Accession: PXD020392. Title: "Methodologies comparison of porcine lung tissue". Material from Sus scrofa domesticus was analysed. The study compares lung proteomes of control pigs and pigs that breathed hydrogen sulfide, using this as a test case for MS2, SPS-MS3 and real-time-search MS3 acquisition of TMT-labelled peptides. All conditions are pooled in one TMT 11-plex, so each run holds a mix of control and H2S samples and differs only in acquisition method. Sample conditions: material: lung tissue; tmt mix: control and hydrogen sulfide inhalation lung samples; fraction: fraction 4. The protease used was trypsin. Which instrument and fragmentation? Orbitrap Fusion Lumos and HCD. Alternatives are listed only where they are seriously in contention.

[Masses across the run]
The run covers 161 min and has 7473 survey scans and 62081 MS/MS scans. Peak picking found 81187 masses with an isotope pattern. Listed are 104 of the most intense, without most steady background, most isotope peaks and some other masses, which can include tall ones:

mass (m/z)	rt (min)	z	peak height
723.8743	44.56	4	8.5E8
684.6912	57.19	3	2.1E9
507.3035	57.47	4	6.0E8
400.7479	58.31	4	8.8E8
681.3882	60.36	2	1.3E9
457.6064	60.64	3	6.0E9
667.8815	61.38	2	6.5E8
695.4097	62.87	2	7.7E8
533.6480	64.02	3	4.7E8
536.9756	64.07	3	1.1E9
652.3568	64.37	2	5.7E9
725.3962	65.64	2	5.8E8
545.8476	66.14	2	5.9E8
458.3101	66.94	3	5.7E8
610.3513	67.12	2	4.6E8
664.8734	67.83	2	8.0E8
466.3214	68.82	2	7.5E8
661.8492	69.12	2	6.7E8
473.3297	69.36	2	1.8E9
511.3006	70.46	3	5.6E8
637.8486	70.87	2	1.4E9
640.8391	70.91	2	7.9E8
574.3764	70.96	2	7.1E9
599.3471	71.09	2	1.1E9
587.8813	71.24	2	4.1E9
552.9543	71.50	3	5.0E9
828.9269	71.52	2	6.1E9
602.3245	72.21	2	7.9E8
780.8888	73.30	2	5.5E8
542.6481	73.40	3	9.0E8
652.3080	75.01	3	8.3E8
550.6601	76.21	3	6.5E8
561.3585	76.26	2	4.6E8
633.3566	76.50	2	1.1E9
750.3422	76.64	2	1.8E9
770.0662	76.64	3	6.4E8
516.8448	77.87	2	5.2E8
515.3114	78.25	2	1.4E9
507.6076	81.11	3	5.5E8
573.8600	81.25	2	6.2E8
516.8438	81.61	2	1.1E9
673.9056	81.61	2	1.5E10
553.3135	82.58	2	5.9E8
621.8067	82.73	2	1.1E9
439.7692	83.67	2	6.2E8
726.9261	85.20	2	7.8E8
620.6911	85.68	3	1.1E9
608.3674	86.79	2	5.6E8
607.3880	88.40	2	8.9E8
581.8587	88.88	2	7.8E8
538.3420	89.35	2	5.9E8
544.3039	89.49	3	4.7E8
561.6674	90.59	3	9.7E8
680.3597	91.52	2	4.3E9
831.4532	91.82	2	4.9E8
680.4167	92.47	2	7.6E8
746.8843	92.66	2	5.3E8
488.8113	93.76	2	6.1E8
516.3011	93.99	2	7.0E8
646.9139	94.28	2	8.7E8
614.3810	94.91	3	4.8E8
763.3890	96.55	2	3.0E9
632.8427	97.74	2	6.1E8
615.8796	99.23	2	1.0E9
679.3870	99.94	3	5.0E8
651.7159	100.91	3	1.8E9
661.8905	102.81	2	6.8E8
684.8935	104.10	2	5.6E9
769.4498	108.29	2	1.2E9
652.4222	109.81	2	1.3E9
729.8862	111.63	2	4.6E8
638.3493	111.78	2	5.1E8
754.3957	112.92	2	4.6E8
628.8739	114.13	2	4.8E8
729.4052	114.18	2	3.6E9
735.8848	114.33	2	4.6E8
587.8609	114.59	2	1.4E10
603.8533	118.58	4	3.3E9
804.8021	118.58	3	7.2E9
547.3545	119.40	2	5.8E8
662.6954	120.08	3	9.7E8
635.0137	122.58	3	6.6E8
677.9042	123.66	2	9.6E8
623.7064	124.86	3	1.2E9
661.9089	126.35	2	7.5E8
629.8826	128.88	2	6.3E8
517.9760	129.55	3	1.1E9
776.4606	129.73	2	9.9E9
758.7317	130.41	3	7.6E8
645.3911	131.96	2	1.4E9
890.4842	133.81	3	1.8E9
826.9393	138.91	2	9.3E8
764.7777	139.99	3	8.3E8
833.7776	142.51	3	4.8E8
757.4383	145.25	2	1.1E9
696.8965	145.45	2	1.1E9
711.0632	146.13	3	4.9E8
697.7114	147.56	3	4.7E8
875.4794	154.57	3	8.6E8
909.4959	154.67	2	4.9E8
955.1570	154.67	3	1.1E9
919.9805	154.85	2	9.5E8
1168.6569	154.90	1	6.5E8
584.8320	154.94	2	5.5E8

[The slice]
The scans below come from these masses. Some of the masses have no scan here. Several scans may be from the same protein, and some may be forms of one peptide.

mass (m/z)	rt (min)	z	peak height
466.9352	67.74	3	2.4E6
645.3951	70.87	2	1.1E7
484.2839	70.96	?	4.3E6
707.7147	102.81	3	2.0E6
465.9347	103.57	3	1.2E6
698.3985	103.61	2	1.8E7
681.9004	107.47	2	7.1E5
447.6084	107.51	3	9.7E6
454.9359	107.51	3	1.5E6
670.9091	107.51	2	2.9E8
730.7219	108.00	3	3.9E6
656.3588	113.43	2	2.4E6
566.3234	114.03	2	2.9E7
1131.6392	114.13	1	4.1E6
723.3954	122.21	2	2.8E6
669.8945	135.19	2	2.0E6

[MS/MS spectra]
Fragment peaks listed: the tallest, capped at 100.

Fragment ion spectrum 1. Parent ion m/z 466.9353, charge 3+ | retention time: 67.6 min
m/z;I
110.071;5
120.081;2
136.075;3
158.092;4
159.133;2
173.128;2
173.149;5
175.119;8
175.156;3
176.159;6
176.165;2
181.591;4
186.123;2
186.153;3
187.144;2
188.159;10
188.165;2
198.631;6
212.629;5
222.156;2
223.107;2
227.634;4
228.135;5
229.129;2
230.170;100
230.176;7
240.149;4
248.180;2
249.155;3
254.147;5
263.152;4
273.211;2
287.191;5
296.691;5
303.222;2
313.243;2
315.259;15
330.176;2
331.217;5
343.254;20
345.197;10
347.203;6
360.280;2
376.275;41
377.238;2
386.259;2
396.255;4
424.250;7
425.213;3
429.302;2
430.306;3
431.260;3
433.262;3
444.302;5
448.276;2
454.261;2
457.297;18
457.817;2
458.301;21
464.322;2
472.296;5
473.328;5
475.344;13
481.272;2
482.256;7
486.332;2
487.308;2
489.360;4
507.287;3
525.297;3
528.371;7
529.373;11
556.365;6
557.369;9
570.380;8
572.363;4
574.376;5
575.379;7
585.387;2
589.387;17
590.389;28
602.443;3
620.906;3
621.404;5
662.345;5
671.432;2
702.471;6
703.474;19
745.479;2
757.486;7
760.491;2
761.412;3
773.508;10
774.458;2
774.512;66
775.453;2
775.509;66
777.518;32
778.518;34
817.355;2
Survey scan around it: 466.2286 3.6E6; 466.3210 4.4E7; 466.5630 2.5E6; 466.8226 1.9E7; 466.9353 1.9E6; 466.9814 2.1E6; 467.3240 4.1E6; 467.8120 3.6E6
Identified fragments: {"y(1)": 175.119, "y(3)": 347.203, "y(6)": 662.345, "y(7)": 761.412, "b(1)": 287.191, "b(2)": 424.250, "b(2)++": 212.629, "b(3)": 525.297, "b(3)++": 263.152, "y(1)-NH3": 158.092, "y(2)-NH3": 229.129, "y(3)-NH3": 330.176, "y(4)-NH3++": 223.107, "b(3)-H2O": 507.287, "b(3)-H2O++": 254.147, "a(2)": 396.255, "imm H": 110.071, "cleaved tag": 230.170}
Best candidate: (tmt)-GHTLVSLDTAR
How sure: 0.90
Not ruled out: none
Source protein: Tripartite motif containing 16 (TRIM16, A0A8D2C4I8)

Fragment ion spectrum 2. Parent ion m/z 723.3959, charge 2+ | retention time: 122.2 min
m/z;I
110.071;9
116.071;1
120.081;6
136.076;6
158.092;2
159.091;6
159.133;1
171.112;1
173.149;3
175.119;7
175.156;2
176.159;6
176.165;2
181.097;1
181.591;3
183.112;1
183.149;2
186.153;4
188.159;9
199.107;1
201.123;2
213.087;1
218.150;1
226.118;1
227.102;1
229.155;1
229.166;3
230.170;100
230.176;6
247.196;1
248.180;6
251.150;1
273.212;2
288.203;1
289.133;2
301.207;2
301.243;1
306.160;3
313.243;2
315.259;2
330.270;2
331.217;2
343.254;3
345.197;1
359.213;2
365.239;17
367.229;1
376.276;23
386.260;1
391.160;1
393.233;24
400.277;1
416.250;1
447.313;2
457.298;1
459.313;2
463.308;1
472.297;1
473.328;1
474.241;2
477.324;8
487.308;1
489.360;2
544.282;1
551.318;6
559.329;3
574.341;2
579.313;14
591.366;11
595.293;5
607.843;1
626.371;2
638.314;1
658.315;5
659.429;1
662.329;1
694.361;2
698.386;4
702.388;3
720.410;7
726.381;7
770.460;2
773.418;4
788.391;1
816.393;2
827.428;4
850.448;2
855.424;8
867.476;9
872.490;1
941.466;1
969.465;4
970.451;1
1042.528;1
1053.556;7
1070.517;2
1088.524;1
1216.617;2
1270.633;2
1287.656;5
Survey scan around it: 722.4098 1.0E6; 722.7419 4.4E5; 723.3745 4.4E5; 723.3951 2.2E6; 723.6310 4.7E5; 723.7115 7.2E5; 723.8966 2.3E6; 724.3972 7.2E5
Identified fragments: {"y(1)": 376.276, "y(2)": 477.324, "y(3)": 591.366, "y(4)": 720.410, "y(5)": 867.476, "y(6)": 1053.556, "b(1)": 393.233, "b(2)": 579.313, "b(3)": 726.381, "b(4)": 855.424, "b(5)": 969.465, "b(6)": 1070.517, "y(2)-H2O": 459.313, "y(3)-NH3": 574.341, "y(5)-NH3": 850.448, "a(1)": 365.239, "a(2)": 551.318, "a(3)": 698.386, "a(4)": 827.428, "a(5)": 941.466, "int. FEN": 391.160, "imm F": 120.081, "imm Y": 136.076, "imm W": 159.091, "cleaved tag": 230.170}
Best candidate: (tmt)-YWFENTK(tmt)
How sure: 0.99
Not ruled out: none
Source protein: Dual oxidase 1 (DUOX1, Q8HZK3) (or a close relative)

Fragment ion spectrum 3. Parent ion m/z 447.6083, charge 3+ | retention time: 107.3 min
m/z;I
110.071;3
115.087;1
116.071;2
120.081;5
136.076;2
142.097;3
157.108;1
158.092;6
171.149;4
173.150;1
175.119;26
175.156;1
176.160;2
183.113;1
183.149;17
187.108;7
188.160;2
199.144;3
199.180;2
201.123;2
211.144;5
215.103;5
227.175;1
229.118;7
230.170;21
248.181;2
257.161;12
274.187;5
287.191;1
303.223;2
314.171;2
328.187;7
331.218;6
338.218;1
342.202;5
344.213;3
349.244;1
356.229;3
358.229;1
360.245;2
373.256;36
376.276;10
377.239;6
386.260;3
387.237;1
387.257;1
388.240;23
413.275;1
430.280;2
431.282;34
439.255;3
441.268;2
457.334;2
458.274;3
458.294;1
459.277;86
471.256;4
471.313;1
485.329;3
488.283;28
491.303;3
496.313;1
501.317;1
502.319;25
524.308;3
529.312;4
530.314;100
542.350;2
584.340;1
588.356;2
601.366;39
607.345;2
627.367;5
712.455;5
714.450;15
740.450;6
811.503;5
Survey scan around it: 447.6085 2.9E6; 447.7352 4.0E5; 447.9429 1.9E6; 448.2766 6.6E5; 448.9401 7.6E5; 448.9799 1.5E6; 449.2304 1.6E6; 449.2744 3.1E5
Identified fragments: {"y(1)": 175.119, "y(2)": 274.187, "y(3)": 373.256, "y(4)": 488.283, "y(5)": 601.366, "y(6)": 714.450, "y(7)": 811.503, "b(1)": 331.218, "b(2)": 388.240, "b(3)": 459.277, "b(4)": 530.314, "b(5)": 627.367, "b(6)": 740.450, "y(1)-H2O": 157.108, "y(1)-NH3": 158.092, "y(2)-NH3": 257.161, "y(3)-NH3": 356.229, "y(4)-NH3": 471.256, "y(5)-NH3": 584.340, "b(3)-H2O": 441.268, "a(1)": 303.223, "a(2)": 360.245, "a(3)": 431.282, "a(4)": 502.319, "a(6)": 712.455, "int. VV-CO": 171.149, "int. PI-CO": 183.149, "int. DV-CO": 187.108, "int. VV": 199.144, "int. II-CO": 199.180, "int. ID-CO": 201.123, "int. PI": 211.144, "int. DV": 215.103, "int. II": 227.175, "int. ID": 229.118, "int. DVV": 314.171, "int. IDV": 328.187, "int. IID": 342.202, "int. PIID": 439.255, "cleaved tag": 230.170}
Best candidate: (tmt)-TGAAPIIDVVR
How sure: 0.99
Not ruled out: none
Source protein: Large ribosomal subunit protein uL15 (A0A4X1SN08)

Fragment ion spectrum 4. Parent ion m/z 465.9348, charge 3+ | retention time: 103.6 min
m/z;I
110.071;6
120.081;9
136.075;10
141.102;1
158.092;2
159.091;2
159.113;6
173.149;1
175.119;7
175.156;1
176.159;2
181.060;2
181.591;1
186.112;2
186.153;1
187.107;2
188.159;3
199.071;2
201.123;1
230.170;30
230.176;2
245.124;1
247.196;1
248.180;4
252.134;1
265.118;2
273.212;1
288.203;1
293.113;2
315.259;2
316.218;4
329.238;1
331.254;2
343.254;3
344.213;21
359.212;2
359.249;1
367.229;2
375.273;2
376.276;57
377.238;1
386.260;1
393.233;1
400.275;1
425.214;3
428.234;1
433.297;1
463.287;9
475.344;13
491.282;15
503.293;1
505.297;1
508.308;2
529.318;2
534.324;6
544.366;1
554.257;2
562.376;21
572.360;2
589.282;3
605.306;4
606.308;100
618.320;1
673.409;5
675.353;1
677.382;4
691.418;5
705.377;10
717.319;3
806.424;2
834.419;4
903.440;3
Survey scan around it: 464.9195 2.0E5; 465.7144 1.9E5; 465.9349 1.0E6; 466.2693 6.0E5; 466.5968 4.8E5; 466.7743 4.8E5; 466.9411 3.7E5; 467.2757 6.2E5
Identified fragments: {"y(1)": 376.276, "y(2)": 475.344, "y(3)": 562.376, "y(4)": 691.418, "b(1)": 344.213, "b(2)": 491.282, "b(3)": 606.308, "b(4)": 705.377, "b(5)": 834.419, "y(1)-NH3": 359.249, "y(3)-H2O": 544.366, "y(4)-H2O": 673.409, "b(3)-NH3": 589.282, "b(6)-H2O": 903.440, "a(1)": 316.218, "a(2)": 463.287, "a(4)": 677.382, "a(5)": 806.424, "int. SV-CO": 159.113, "int. SV": 187.107, "imm F": 120.081, "cleaved tag": 230.170}
Best candidate: (tmt)-NFDVESVK(tmt)
How sure: 0.99
Not ruled out: none
Source protein: PHD-type domain-containing protein (A0A8D1YK54)

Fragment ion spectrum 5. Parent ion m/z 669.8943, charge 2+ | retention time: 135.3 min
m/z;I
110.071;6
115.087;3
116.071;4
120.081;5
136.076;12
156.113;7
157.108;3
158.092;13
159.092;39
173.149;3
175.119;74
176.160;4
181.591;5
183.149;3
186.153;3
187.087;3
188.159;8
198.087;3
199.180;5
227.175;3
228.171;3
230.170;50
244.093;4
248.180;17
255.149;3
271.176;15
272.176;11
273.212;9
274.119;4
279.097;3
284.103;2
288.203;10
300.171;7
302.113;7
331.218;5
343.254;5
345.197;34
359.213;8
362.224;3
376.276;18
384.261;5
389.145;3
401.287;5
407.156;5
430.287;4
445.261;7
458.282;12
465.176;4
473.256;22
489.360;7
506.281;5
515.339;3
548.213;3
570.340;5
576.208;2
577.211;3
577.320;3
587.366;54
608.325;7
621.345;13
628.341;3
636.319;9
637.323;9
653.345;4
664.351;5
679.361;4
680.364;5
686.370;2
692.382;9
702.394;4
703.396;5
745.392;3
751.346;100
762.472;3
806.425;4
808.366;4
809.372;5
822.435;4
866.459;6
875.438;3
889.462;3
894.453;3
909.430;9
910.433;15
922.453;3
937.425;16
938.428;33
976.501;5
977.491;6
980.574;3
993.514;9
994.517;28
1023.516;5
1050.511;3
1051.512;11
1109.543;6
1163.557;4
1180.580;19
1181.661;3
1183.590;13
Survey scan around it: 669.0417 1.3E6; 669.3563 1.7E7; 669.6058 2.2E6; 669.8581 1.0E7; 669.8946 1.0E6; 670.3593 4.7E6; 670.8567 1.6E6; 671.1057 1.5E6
Identified fragments: {"y(1)": 376.276, "y(2)": 489.360, "y(4)": 762.472, "y(6)": 980.574, "b(1)": 359.213, "b(2)": 506.281, "b(3)": 577.320, "b(4)": 664.351, "a(1)": 331.218, "imm F": 120.081, "imm W": 159.092, "cleaved tag": 230.170}
Best candidate: (tmt)-EFASWLK(tmt)
How sure: 0.90
Not ruled out: none
Source protein: Urea transporter 1 (SLC14A1, A0A4X1UV92)
Probable second peptide in the scan: (tmt)-DQYDWLLR (2+, m/z 669.36): y(1) 175.119, y(2) 288.203, y(3) 401.287, b(2) 473.256, y(4) 587.366, b(3) 636.319, y(5) 702.394, b(4) 751.346, b(5) 937.425, y(7) 993.514, b(6) 1050.511

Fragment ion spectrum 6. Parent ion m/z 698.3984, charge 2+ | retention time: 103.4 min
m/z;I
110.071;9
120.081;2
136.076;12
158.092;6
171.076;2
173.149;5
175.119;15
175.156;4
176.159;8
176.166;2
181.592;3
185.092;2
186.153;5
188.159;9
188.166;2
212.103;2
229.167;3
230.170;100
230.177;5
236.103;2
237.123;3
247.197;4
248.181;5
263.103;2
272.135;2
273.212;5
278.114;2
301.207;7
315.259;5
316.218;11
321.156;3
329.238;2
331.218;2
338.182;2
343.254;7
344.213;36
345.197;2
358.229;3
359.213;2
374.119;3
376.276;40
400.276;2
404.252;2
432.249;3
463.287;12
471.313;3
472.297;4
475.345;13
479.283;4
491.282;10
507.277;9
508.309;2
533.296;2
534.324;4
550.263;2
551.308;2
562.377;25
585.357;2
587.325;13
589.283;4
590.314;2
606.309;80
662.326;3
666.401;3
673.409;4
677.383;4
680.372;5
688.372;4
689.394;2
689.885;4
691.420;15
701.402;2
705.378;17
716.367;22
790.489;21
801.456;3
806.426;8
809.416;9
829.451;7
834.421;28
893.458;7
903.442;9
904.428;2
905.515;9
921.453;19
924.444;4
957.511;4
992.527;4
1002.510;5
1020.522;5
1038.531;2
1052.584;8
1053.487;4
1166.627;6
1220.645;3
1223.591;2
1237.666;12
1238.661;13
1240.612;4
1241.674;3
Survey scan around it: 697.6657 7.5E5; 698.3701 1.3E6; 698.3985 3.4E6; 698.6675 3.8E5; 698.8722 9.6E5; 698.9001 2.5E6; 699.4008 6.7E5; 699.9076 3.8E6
Same neutral mass as scan 4, in a different charge state and at about the same time. Recurring here: scan 4's b(2), b(3), b(4), b(5), y(1), y(2), y(3) and y(4).
Identified fragments: {"y(1)": 376.276, "y(2)": 475.345, "y(3)": 562.377, "y(4)": 691.420, "y(5)": 790.489, "y(6)": 905.515, "y(7)": 1052.584, "b(1)": 344.213, "b(2)": 491.282, "b(3)": 606.309, "b(4)": 705.378, "b(5)": 834.421, "b(6)": 921.453, "b(7)": 1020.522, "y(4)-H2O": 673.409, "b(3)-NH3": 589.283, "b(6)-H2O": 903.442, "b(6)-NH3": 904.428, "b(7)-H2O": 1002.510, "a(1)": 316.218, "a(2)": 463.287, "a(4)": 677.383, "a(5)": 806.426, "a(6)": 893.458, "a(7)": 992.527, "precursor-H2O++": 689.394, "precursor-NH3++": 689.885, "int. FD": 263.103, "imm F": 120.081, "cleaved tag": 230.170}
Best candidate: (tmt)-NFDVESVK(tmt)
How sure: 0.99
Not ruled out: none
Source protein: PHD-type domain-containing protein (A0A8D1YK54)

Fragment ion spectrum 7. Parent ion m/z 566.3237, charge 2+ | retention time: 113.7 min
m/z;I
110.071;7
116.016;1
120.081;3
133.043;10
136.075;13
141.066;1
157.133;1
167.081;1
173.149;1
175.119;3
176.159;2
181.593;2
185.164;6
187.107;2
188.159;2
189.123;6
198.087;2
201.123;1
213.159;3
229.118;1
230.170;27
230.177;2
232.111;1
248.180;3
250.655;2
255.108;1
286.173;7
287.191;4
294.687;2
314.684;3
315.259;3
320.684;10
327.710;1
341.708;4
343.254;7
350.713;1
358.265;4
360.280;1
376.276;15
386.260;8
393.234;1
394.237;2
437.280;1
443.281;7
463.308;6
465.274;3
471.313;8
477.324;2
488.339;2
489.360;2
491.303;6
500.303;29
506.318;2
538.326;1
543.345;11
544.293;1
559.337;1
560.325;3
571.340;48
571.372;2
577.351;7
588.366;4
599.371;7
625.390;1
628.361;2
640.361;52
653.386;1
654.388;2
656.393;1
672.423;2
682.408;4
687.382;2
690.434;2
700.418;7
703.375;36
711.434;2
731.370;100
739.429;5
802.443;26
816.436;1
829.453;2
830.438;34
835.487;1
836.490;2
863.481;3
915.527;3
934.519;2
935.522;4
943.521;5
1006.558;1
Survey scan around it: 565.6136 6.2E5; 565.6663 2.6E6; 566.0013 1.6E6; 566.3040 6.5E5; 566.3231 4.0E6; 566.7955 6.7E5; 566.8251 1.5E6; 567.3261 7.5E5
Identified fragments: {"y(2)": 189.123, "b(1)": 287.191, "b(2)": 386.260, "b(3)": 443.281, "b(4)": 500.303, "b(5)": 571.340, "b(6)": 731.370, "b(7)": 830.438, "b(8)": 943.521, "a(2)": 358.265, "a(5)": 543.345, "a(6)": 703.375, "a(7)": 802.443, "a(8)": 915.527, "imm C(cam)": 133.043, "cleaved tag": 230.170}
Best candidate: (tmt)-GVGGAC(cam)VLVA
How sure: 0.90
Not ruled out: none
Source protein: Large ribosomal subunit protein uL15 (A0A4X1SN08)
Probable second peptide in the scan: (tmt)-LQQTYAALNSK(tmt) (3+, m/z 565.67): y(1) 376.276, y(2) 463.308, b(2) 471.313, y(3) 577.351, b(3) 599.371, y(4) 690.434, b(4) 700.418, b(5) 863.481, b(6) 934.519

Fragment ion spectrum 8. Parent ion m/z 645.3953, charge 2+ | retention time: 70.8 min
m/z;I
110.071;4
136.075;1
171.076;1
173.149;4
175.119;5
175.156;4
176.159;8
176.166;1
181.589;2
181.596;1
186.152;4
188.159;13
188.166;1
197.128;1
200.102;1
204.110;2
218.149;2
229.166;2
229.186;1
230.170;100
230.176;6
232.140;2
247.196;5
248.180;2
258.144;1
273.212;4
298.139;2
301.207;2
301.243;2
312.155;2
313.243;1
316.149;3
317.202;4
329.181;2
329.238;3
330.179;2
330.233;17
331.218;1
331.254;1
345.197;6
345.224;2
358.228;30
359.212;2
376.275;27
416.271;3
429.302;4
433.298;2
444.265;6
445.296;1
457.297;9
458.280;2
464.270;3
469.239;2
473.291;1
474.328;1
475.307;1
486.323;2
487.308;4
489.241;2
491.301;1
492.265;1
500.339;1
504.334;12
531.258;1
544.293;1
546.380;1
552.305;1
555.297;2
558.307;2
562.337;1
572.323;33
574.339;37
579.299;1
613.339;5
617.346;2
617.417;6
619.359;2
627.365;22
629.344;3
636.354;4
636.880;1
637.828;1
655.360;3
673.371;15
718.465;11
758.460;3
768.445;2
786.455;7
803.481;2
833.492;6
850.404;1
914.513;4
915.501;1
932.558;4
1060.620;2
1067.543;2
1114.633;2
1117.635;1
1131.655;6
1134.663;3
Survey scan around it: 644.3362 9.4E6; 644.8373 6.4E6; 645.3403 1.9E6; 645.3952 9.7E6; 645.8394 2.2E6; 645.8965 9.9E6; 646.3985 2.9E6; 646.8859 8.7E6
Identified fragments: {"y(1)": 376.275, "y(2)": 504.334, "y(3)": 617.417, "y(4)": 718.465, "y(5)": 833.492, "y(6)": 932.558, "b(1)": 358.228, "b(2)": 457.297, "b(3)": 572.323, "b(4)": 673.371, "b(5)": 786.455, "b(6)": 914.513, "y(2)-H2O": 486.323, "y(2)-NH3": 487.308, "b(3)-NH3": 555.297, "b(4)-H2O": 655.360, "b(5)-H2O": 768.445, "a(1)": 330.233, "a(2)": 429.302, "a(5)": 758.460, "precursor-NH3++": 636.880, "int. VDT-H2O": 298.139, "int. VDT": 316.149, "cleaved tag": 230.170}
Best candidate: (tmt)-QVDTLQK(tmt)
How sure: 0.99
Not ruled out: none
Source protein: Ceramide transfer protein (CERT1, A0A4X1STX1)

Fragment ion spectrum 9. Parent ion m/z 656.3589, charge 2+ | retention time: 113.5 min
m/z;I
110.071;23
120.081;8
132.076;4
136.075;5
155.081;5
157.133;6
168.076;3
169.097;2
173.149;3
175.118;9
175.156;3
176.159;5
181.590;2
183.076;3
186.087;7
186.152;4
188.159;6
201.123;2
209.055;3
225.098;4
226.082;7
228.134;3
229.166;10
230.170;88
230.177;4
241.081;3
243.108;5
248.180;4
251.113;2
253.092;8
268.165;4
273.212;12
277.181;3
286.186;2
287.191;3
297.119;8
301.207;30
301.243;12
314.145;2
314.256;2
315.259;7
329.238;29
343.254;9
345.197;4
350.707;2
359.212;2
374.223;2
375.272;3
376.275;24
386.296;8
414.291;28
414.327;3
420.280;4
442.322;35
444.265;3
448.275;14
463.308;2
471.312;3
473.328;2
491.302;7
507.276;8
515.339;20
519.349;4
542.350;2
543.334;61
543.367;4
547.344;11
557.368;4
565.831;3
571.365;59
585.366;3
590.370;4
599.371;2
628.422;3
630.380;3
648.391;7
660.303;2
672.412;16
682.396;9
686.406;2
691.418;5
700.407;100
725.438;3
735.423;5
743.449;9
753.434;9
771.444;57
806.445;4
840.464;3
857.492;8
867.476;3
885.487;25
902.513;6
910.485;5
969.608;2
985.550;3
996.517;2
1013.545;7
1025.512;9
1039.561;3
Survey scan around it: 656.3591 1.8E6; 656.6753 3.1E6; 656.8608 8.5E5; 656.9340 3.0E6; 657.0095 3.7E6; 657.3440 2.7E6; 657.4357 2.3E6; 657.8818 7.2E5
Identified fragments: no ion series assigned
Best candidate: no peptide assigned

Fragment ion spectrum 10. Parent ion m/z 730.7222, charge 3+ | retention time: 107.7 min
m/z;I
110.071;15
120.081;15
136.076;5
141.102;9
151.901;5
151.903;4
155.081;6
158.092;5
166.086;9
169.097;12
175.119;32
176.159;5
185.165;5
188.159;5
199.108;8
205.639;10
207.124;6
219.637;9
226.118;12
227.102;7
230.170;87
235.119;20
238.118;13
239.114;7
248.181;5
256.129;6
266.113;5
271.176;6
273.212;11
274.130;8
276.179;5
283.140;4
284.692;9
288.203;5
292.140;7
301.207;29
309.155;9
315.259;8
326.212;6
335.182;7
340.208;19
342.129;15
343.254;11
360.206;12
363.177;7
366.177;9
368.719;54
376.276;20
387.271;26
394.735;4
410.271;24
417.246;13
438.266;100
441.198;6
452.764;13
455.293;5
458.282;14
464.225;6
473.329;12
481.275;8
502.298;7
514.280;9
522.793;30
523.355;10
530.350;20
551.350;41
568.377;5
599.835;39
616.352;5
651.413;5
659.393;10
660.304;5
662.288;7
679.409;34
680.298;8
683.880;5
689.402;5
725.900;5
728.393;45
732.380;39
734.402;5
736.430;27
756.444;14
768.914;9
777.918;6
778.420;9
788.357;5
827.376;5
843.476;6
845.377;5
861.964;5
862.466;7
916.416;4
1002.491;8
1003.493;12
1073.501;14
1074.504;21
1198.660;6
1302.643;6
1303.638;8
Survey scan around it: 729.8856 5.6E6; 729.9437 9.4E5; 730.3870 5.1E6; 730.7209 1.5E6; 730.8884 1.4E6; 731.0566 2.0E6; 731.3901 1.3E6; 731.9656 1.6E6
Identified fragments: {"y(1)": 166.086, "y(7)": 788.357, "y(8)": 845.377, "y(9)": 916.416, "b(1)": 301.207, "b(2)": 438.266, "b(2)++": 219.637, "b(3)": 551.350, "b(3)++": 276.179, "b(4)": 679.409, "b(4)++": 340.208, "b(5)": 736.430, "b(5)++": 368.719, "b(6)++": 417.246, "b(7)++": 452.764, "b(8)++": 481.275, "y(8)-H2O": 827.376, "b(5)-NH3++": 360.206, "b(9)-H2O++": 522.793, "a(1)": 273.212, "a(2)": 410.271, "a(3)": 523.355, "a(4)": 651.413, "int. GPA": 226.118, "int. QGP": 283.140, "int. GPH": 292.140, "int. AGPH": 363.177, "imm H": 110.071, "imm F": 120.081, "cleaved tag": 230.170}
Best candidate: (tmt)-AHLQGPAGTLVAGPHTSEAF
How sure: 0.99
Not ruled out: none
Source protein: Laminin G domain-containing protein (CSPG4, A0A8D1YA48)

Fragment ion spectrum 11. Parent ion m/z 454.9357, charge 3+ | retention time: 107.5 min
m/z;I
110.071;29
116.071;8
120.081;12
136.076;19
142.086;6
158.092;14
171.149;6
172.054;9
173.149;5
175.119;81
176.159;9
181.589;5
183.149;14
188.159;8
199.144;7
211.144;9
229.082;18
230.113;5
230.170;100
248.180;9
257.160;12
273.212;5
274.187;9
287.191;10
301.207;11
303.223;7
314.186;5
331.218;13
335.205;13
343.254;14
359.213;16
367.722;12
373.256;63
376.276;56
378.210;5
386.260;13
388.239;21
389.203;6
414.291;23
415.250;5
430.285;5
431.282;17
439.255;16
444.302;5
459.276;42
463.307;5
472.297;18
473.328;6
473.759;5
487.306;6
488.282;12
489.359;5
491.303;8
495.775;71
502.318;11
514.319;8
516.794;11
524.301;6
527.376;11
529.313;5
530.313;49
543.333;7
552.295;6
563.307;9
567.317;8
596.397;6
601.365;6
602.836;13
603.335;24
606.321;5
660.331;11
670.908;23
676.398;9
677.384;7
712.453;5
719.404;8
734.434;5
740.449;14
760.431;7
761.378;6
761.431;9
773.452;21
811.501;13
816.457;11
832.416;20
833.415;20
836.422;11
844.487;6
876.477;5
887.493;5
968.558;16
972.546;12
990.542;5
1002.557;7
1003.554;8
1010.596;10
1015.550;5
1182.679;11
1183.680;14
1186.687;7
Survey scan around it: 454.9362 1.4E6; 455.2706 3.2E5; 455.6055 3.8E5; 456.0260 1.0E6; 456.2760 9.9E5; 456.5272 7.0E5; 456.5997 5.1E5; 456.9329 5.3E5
Compared with scan 3, the neutral mass is about 21.98 Da heavier. Recurring here: scan 3's b(1), b(2), b(3), b(4), b(6), y(1), y(2) and y(3).
Identified fragments: {"y(1)": 175.119, "y(2)": 274.187, "y(3)": 373.256, "y(9)++": 488.282, "y(10)++": 516.794, "b(1)": 331.218, "b(2)": 388.239, "b(3)": 459.276, "b(4)": 530.313, "b(6)": 740.449, "b(8)": 990.542, "y(1)-NH3": 158.092, "y(2)-NH3": 257.160, "y(5)-NH3": 606.321, "y(6)-NH3": 719.404, "y(7)-NH3": 816.457, "y(8)-NH3": 887.493, "y(10)-NH3": 1015.550, "a(1)": 303.223, "a(3)": 431.282, "a(4)": 502.318, "a(6)": 712.453, "cleaved tag": 230.170}
Best candidate: (tmt)-TGAAPIIDVVR, carrying a sodium ion in place of a proton (+21.982 Da) at an undetermined site
How sure: 0.90
Not ruled out: none
Source protein: Large ribosomal subunit protein uL15 (A0A4X1SN08)

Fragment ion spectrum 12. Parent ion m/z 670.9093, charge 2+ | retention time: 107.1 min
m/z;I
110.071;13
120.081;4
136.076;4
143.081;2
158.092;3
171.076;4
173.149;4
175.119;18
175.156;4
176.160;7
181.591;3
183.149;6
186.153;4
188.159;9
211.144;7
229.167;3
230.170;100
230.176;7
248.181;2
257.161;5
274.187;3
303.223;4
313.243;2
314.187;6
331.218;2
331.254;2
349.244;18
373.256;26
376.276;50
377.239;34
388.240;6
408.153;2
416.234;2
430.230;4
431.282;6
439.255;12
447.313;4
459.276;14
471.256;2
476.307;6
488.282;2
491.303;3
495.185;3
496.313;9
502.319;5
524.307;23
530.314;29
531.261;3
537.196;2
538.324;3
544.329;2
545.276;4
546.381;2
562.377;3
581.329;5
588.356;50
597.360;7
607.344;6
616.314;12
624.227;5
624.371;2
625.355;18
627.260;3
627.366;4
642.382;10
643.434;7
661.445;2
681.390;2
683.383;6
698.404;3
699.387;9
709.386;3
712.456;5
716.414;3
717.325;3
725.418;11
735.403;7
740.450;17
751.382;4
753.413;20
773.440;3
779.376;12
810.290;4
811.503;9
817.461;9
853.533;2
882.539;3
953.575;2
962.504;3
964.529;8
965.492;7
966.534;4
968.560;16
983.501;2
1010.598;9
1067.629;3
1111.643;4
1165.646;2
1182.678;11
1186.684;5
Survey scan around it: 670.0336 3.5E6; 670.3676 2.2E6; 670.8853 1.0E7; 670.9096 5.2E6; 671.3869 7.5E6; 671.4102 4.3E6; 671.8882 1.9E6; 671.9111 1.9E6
The same neutral mass as scan 3, in a different charge state and at about the same time. Shared peaks include scan 3's b(4), b(5), b(6), y(1), y(2), y(3), y(4) and y(7).
Identified fragments: {"y(1)": 175.119, "y(2)": 274.187, "y(3)": 373.256, "y(4)": 488.282, "y(7)": 811.503, "y(8)": 882.539, "y(9)": 953.575, "y(10)": 1010.598, "b(1)": 331.218, "b(2)": 388.240, "b(3)": 459.276, "b(4)": 530.314, "b(5)": 627.366, "b(6)": 740.450, "b(7)": 853.533, "b(8)": 968.560, "b(9)": 1067.629, "y(1)-NH3": 158.092, "y(2)-NH3": 257.161, "y(4)-NH3": 471.256, "a(1)": 303.223, "a(3)": 431.282, "a(4)": 502.319, "a(6)": 712.456, "int. PIID": 439.255, "int. PIIDV": 538.324, "cleaved tag": 230.170}
Best candidate: (tmt)-TGAAPIIDVVR
How sure: 0.99
Not ruled out: none
Source protein: Large ribosomal subunit protein uL15 (A0A4X1SN08)
Probable second peptide in the scan: (tmt)-FFTQPDK(tmt) (2+, m/z 670.88): y(1) 376.276, y(2) 491.303, b(2) 524.307, y(3) 588.356, b(3) 625.355, y(4) 716.414, b(4) 753.413, y(5) 817.461, y(6) 964.529, b(6) 965.492

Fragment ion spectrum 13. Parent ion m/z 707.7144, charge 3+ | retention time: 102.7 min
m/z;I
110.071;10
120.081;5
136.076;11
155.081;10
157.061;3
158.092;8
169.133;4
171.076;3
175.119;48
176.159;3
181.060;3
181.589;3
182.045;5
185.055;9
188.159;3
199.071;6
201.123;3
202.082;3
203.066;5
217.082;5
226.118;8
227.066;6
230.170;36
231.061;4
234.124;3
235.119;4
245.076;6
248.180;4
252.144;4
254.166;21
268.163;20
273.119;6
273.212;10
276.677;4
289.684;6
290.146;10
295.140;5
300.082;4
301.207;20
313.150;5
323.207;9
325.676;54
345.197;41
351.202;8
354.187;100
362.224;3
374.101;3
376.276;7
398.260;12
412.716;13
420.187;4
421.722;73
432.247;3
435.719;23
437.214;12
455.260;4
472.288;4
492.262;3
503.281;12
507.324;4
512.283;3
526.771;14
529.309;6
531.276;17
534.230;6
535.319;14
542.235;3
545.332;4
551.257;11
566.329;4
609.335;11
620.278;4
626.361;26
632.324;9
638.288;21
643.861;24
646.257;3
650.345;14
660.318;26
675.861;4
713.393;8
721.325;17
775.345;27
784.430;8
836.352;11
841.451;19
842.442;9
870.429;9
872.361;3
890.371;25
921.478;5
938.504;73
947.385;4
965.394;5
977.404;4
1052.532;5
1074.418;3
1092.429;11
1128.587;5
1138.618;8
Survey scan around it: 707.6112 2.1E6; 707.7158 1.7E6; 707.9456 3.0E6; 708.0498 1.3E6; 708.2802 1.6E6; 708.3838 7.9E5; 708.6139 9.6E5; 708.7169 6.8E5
Identified fragments: {"y(1)": 175.119, "y(4)": 472.288, "y(5)": 529.309, "y(6)": 626.361, "y(7)": 713.393, "y(8)": 784.430, "y(9)": 841.451, "y(10)": 938.504, "y(12)": 1138.618, "b(1)": 301.207, "b(2)": 398.260, "b(3)": 535.319, "b(3)++": 268.163, "b(4)": 650.345, "b(4)++": 325.676, "b(5)++": 354.187, "b(6)": 870.429, "b(6)++": 435.719, "b(7)++": 492.262, "y(1)-NH3": 158.092, "y(4)-NH3": 455.260, "y(5)-NH3": 512.283, "y(6)-NH3": 609.335, "y(9)-NH3++": 412.716, "y(10)-NH3": 921.478, "b(8)-H2O": 1052.532, "b(8)-H2O++": 526.771, "a(1)": 273.212, "a(3)": 507.324, "int. PG": 155.081, "int. LS": 201.123, "int. PGA": 226.118, "int. PH": 235.119, "int. PGAS": 313.150, "int. PGPV": 351.202, "imm H": 110.071, "imm Y": 136.076, "cleaved tag": 230.170}
Best candidate: (tmt)-APHN(deam)GYLSLPGASPGPVTR
How sure: 0.99
Not ruled out: none
Source protein: Laminin G domain-containing protein (CSPG4, A0A8D1YA48)

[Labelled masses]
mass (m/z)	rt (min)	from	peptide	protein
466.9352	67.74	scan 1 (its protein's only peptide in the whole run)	(tmt)-GHTLVSLDTAR	TRIM16 (rests on one peptide)
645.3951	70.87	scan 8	(tmt)-QVDTLQK(tmt)	CERT1
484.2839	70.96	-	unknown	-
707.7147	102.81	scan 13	(tmt)-APHN(deam)GYLSLPGASPGPVTR	CSPG4
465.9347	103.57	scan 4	(tmt)-NFDVESVK(tmt)	PHD-type domain-containing protein (A0A8D1YK54)
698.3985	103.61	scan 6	(tmt)-NFDVESVK(tmt)	PHD-type domain-containing protein (A0A8D1YK54)
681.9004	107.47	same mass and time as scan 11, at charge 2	(tmt)-TGAAPIIDVVR and a sodium ion in place of a proton (+21.982 Da), position not fixed by the fragments	Large ribosomal subunit protein uL15 (A0A4X1SN08)
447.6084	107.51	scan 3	(tmt)-TGAAPIIDVVR	Large ribosomal subunit protein uL15 (A0A4X1SN08)
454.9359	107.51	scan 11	(tmt)-TGAAPIIDVVR with a sodium ion in place of a proton (+21.982 Da) (unlocalised)	Large ribosomal subunit protein uL15 (A0A4X1SN08)
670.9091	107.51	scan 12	(tmt)-TGAAPIIDVVR	Large ribosomal subunit protein uL15 (A0A4X1SN08)
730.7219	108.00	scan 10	(tmt)-AHLQGPAGTLVAGPHTSEAF	CSPG4
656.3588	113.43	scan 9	unknown	-
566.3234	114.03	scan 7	(tmt)-GVGGAC(cam)VLVA	Large ribosomal subunit protein uL15 (A0A4X1SN08)
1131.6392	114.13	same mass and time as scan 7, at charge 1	(tmt)-GVGGAC(cam)VLVA	Large ribosomal subunit protein uL15 (A0A4X1SN08)
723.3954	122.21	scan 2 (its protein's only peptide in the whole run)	(tmt)-YWFENTK(tmt)	DUOX1 (or a close relative) (rests on one peptide)
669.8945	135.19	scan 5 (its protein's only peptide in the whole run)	(tmt)-EFASWLK(tmt)	SLC14A1 (rests on one peptide)

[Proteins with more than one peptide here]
- Scans 3, 7, 11 and 12: 2 peptides of Large ribosomal subunit protein uL15 (A0A4X1SN08). These scans cover residues 210-220 and 254-263 of its 263 residues.
- Scans 10 and 13: 2 peptides of Laminin G domain-containing protein (CSPG4, A0A8D1YA48). These scans cover residues 1834-1853 and 1907-1925 of its 2354 residues.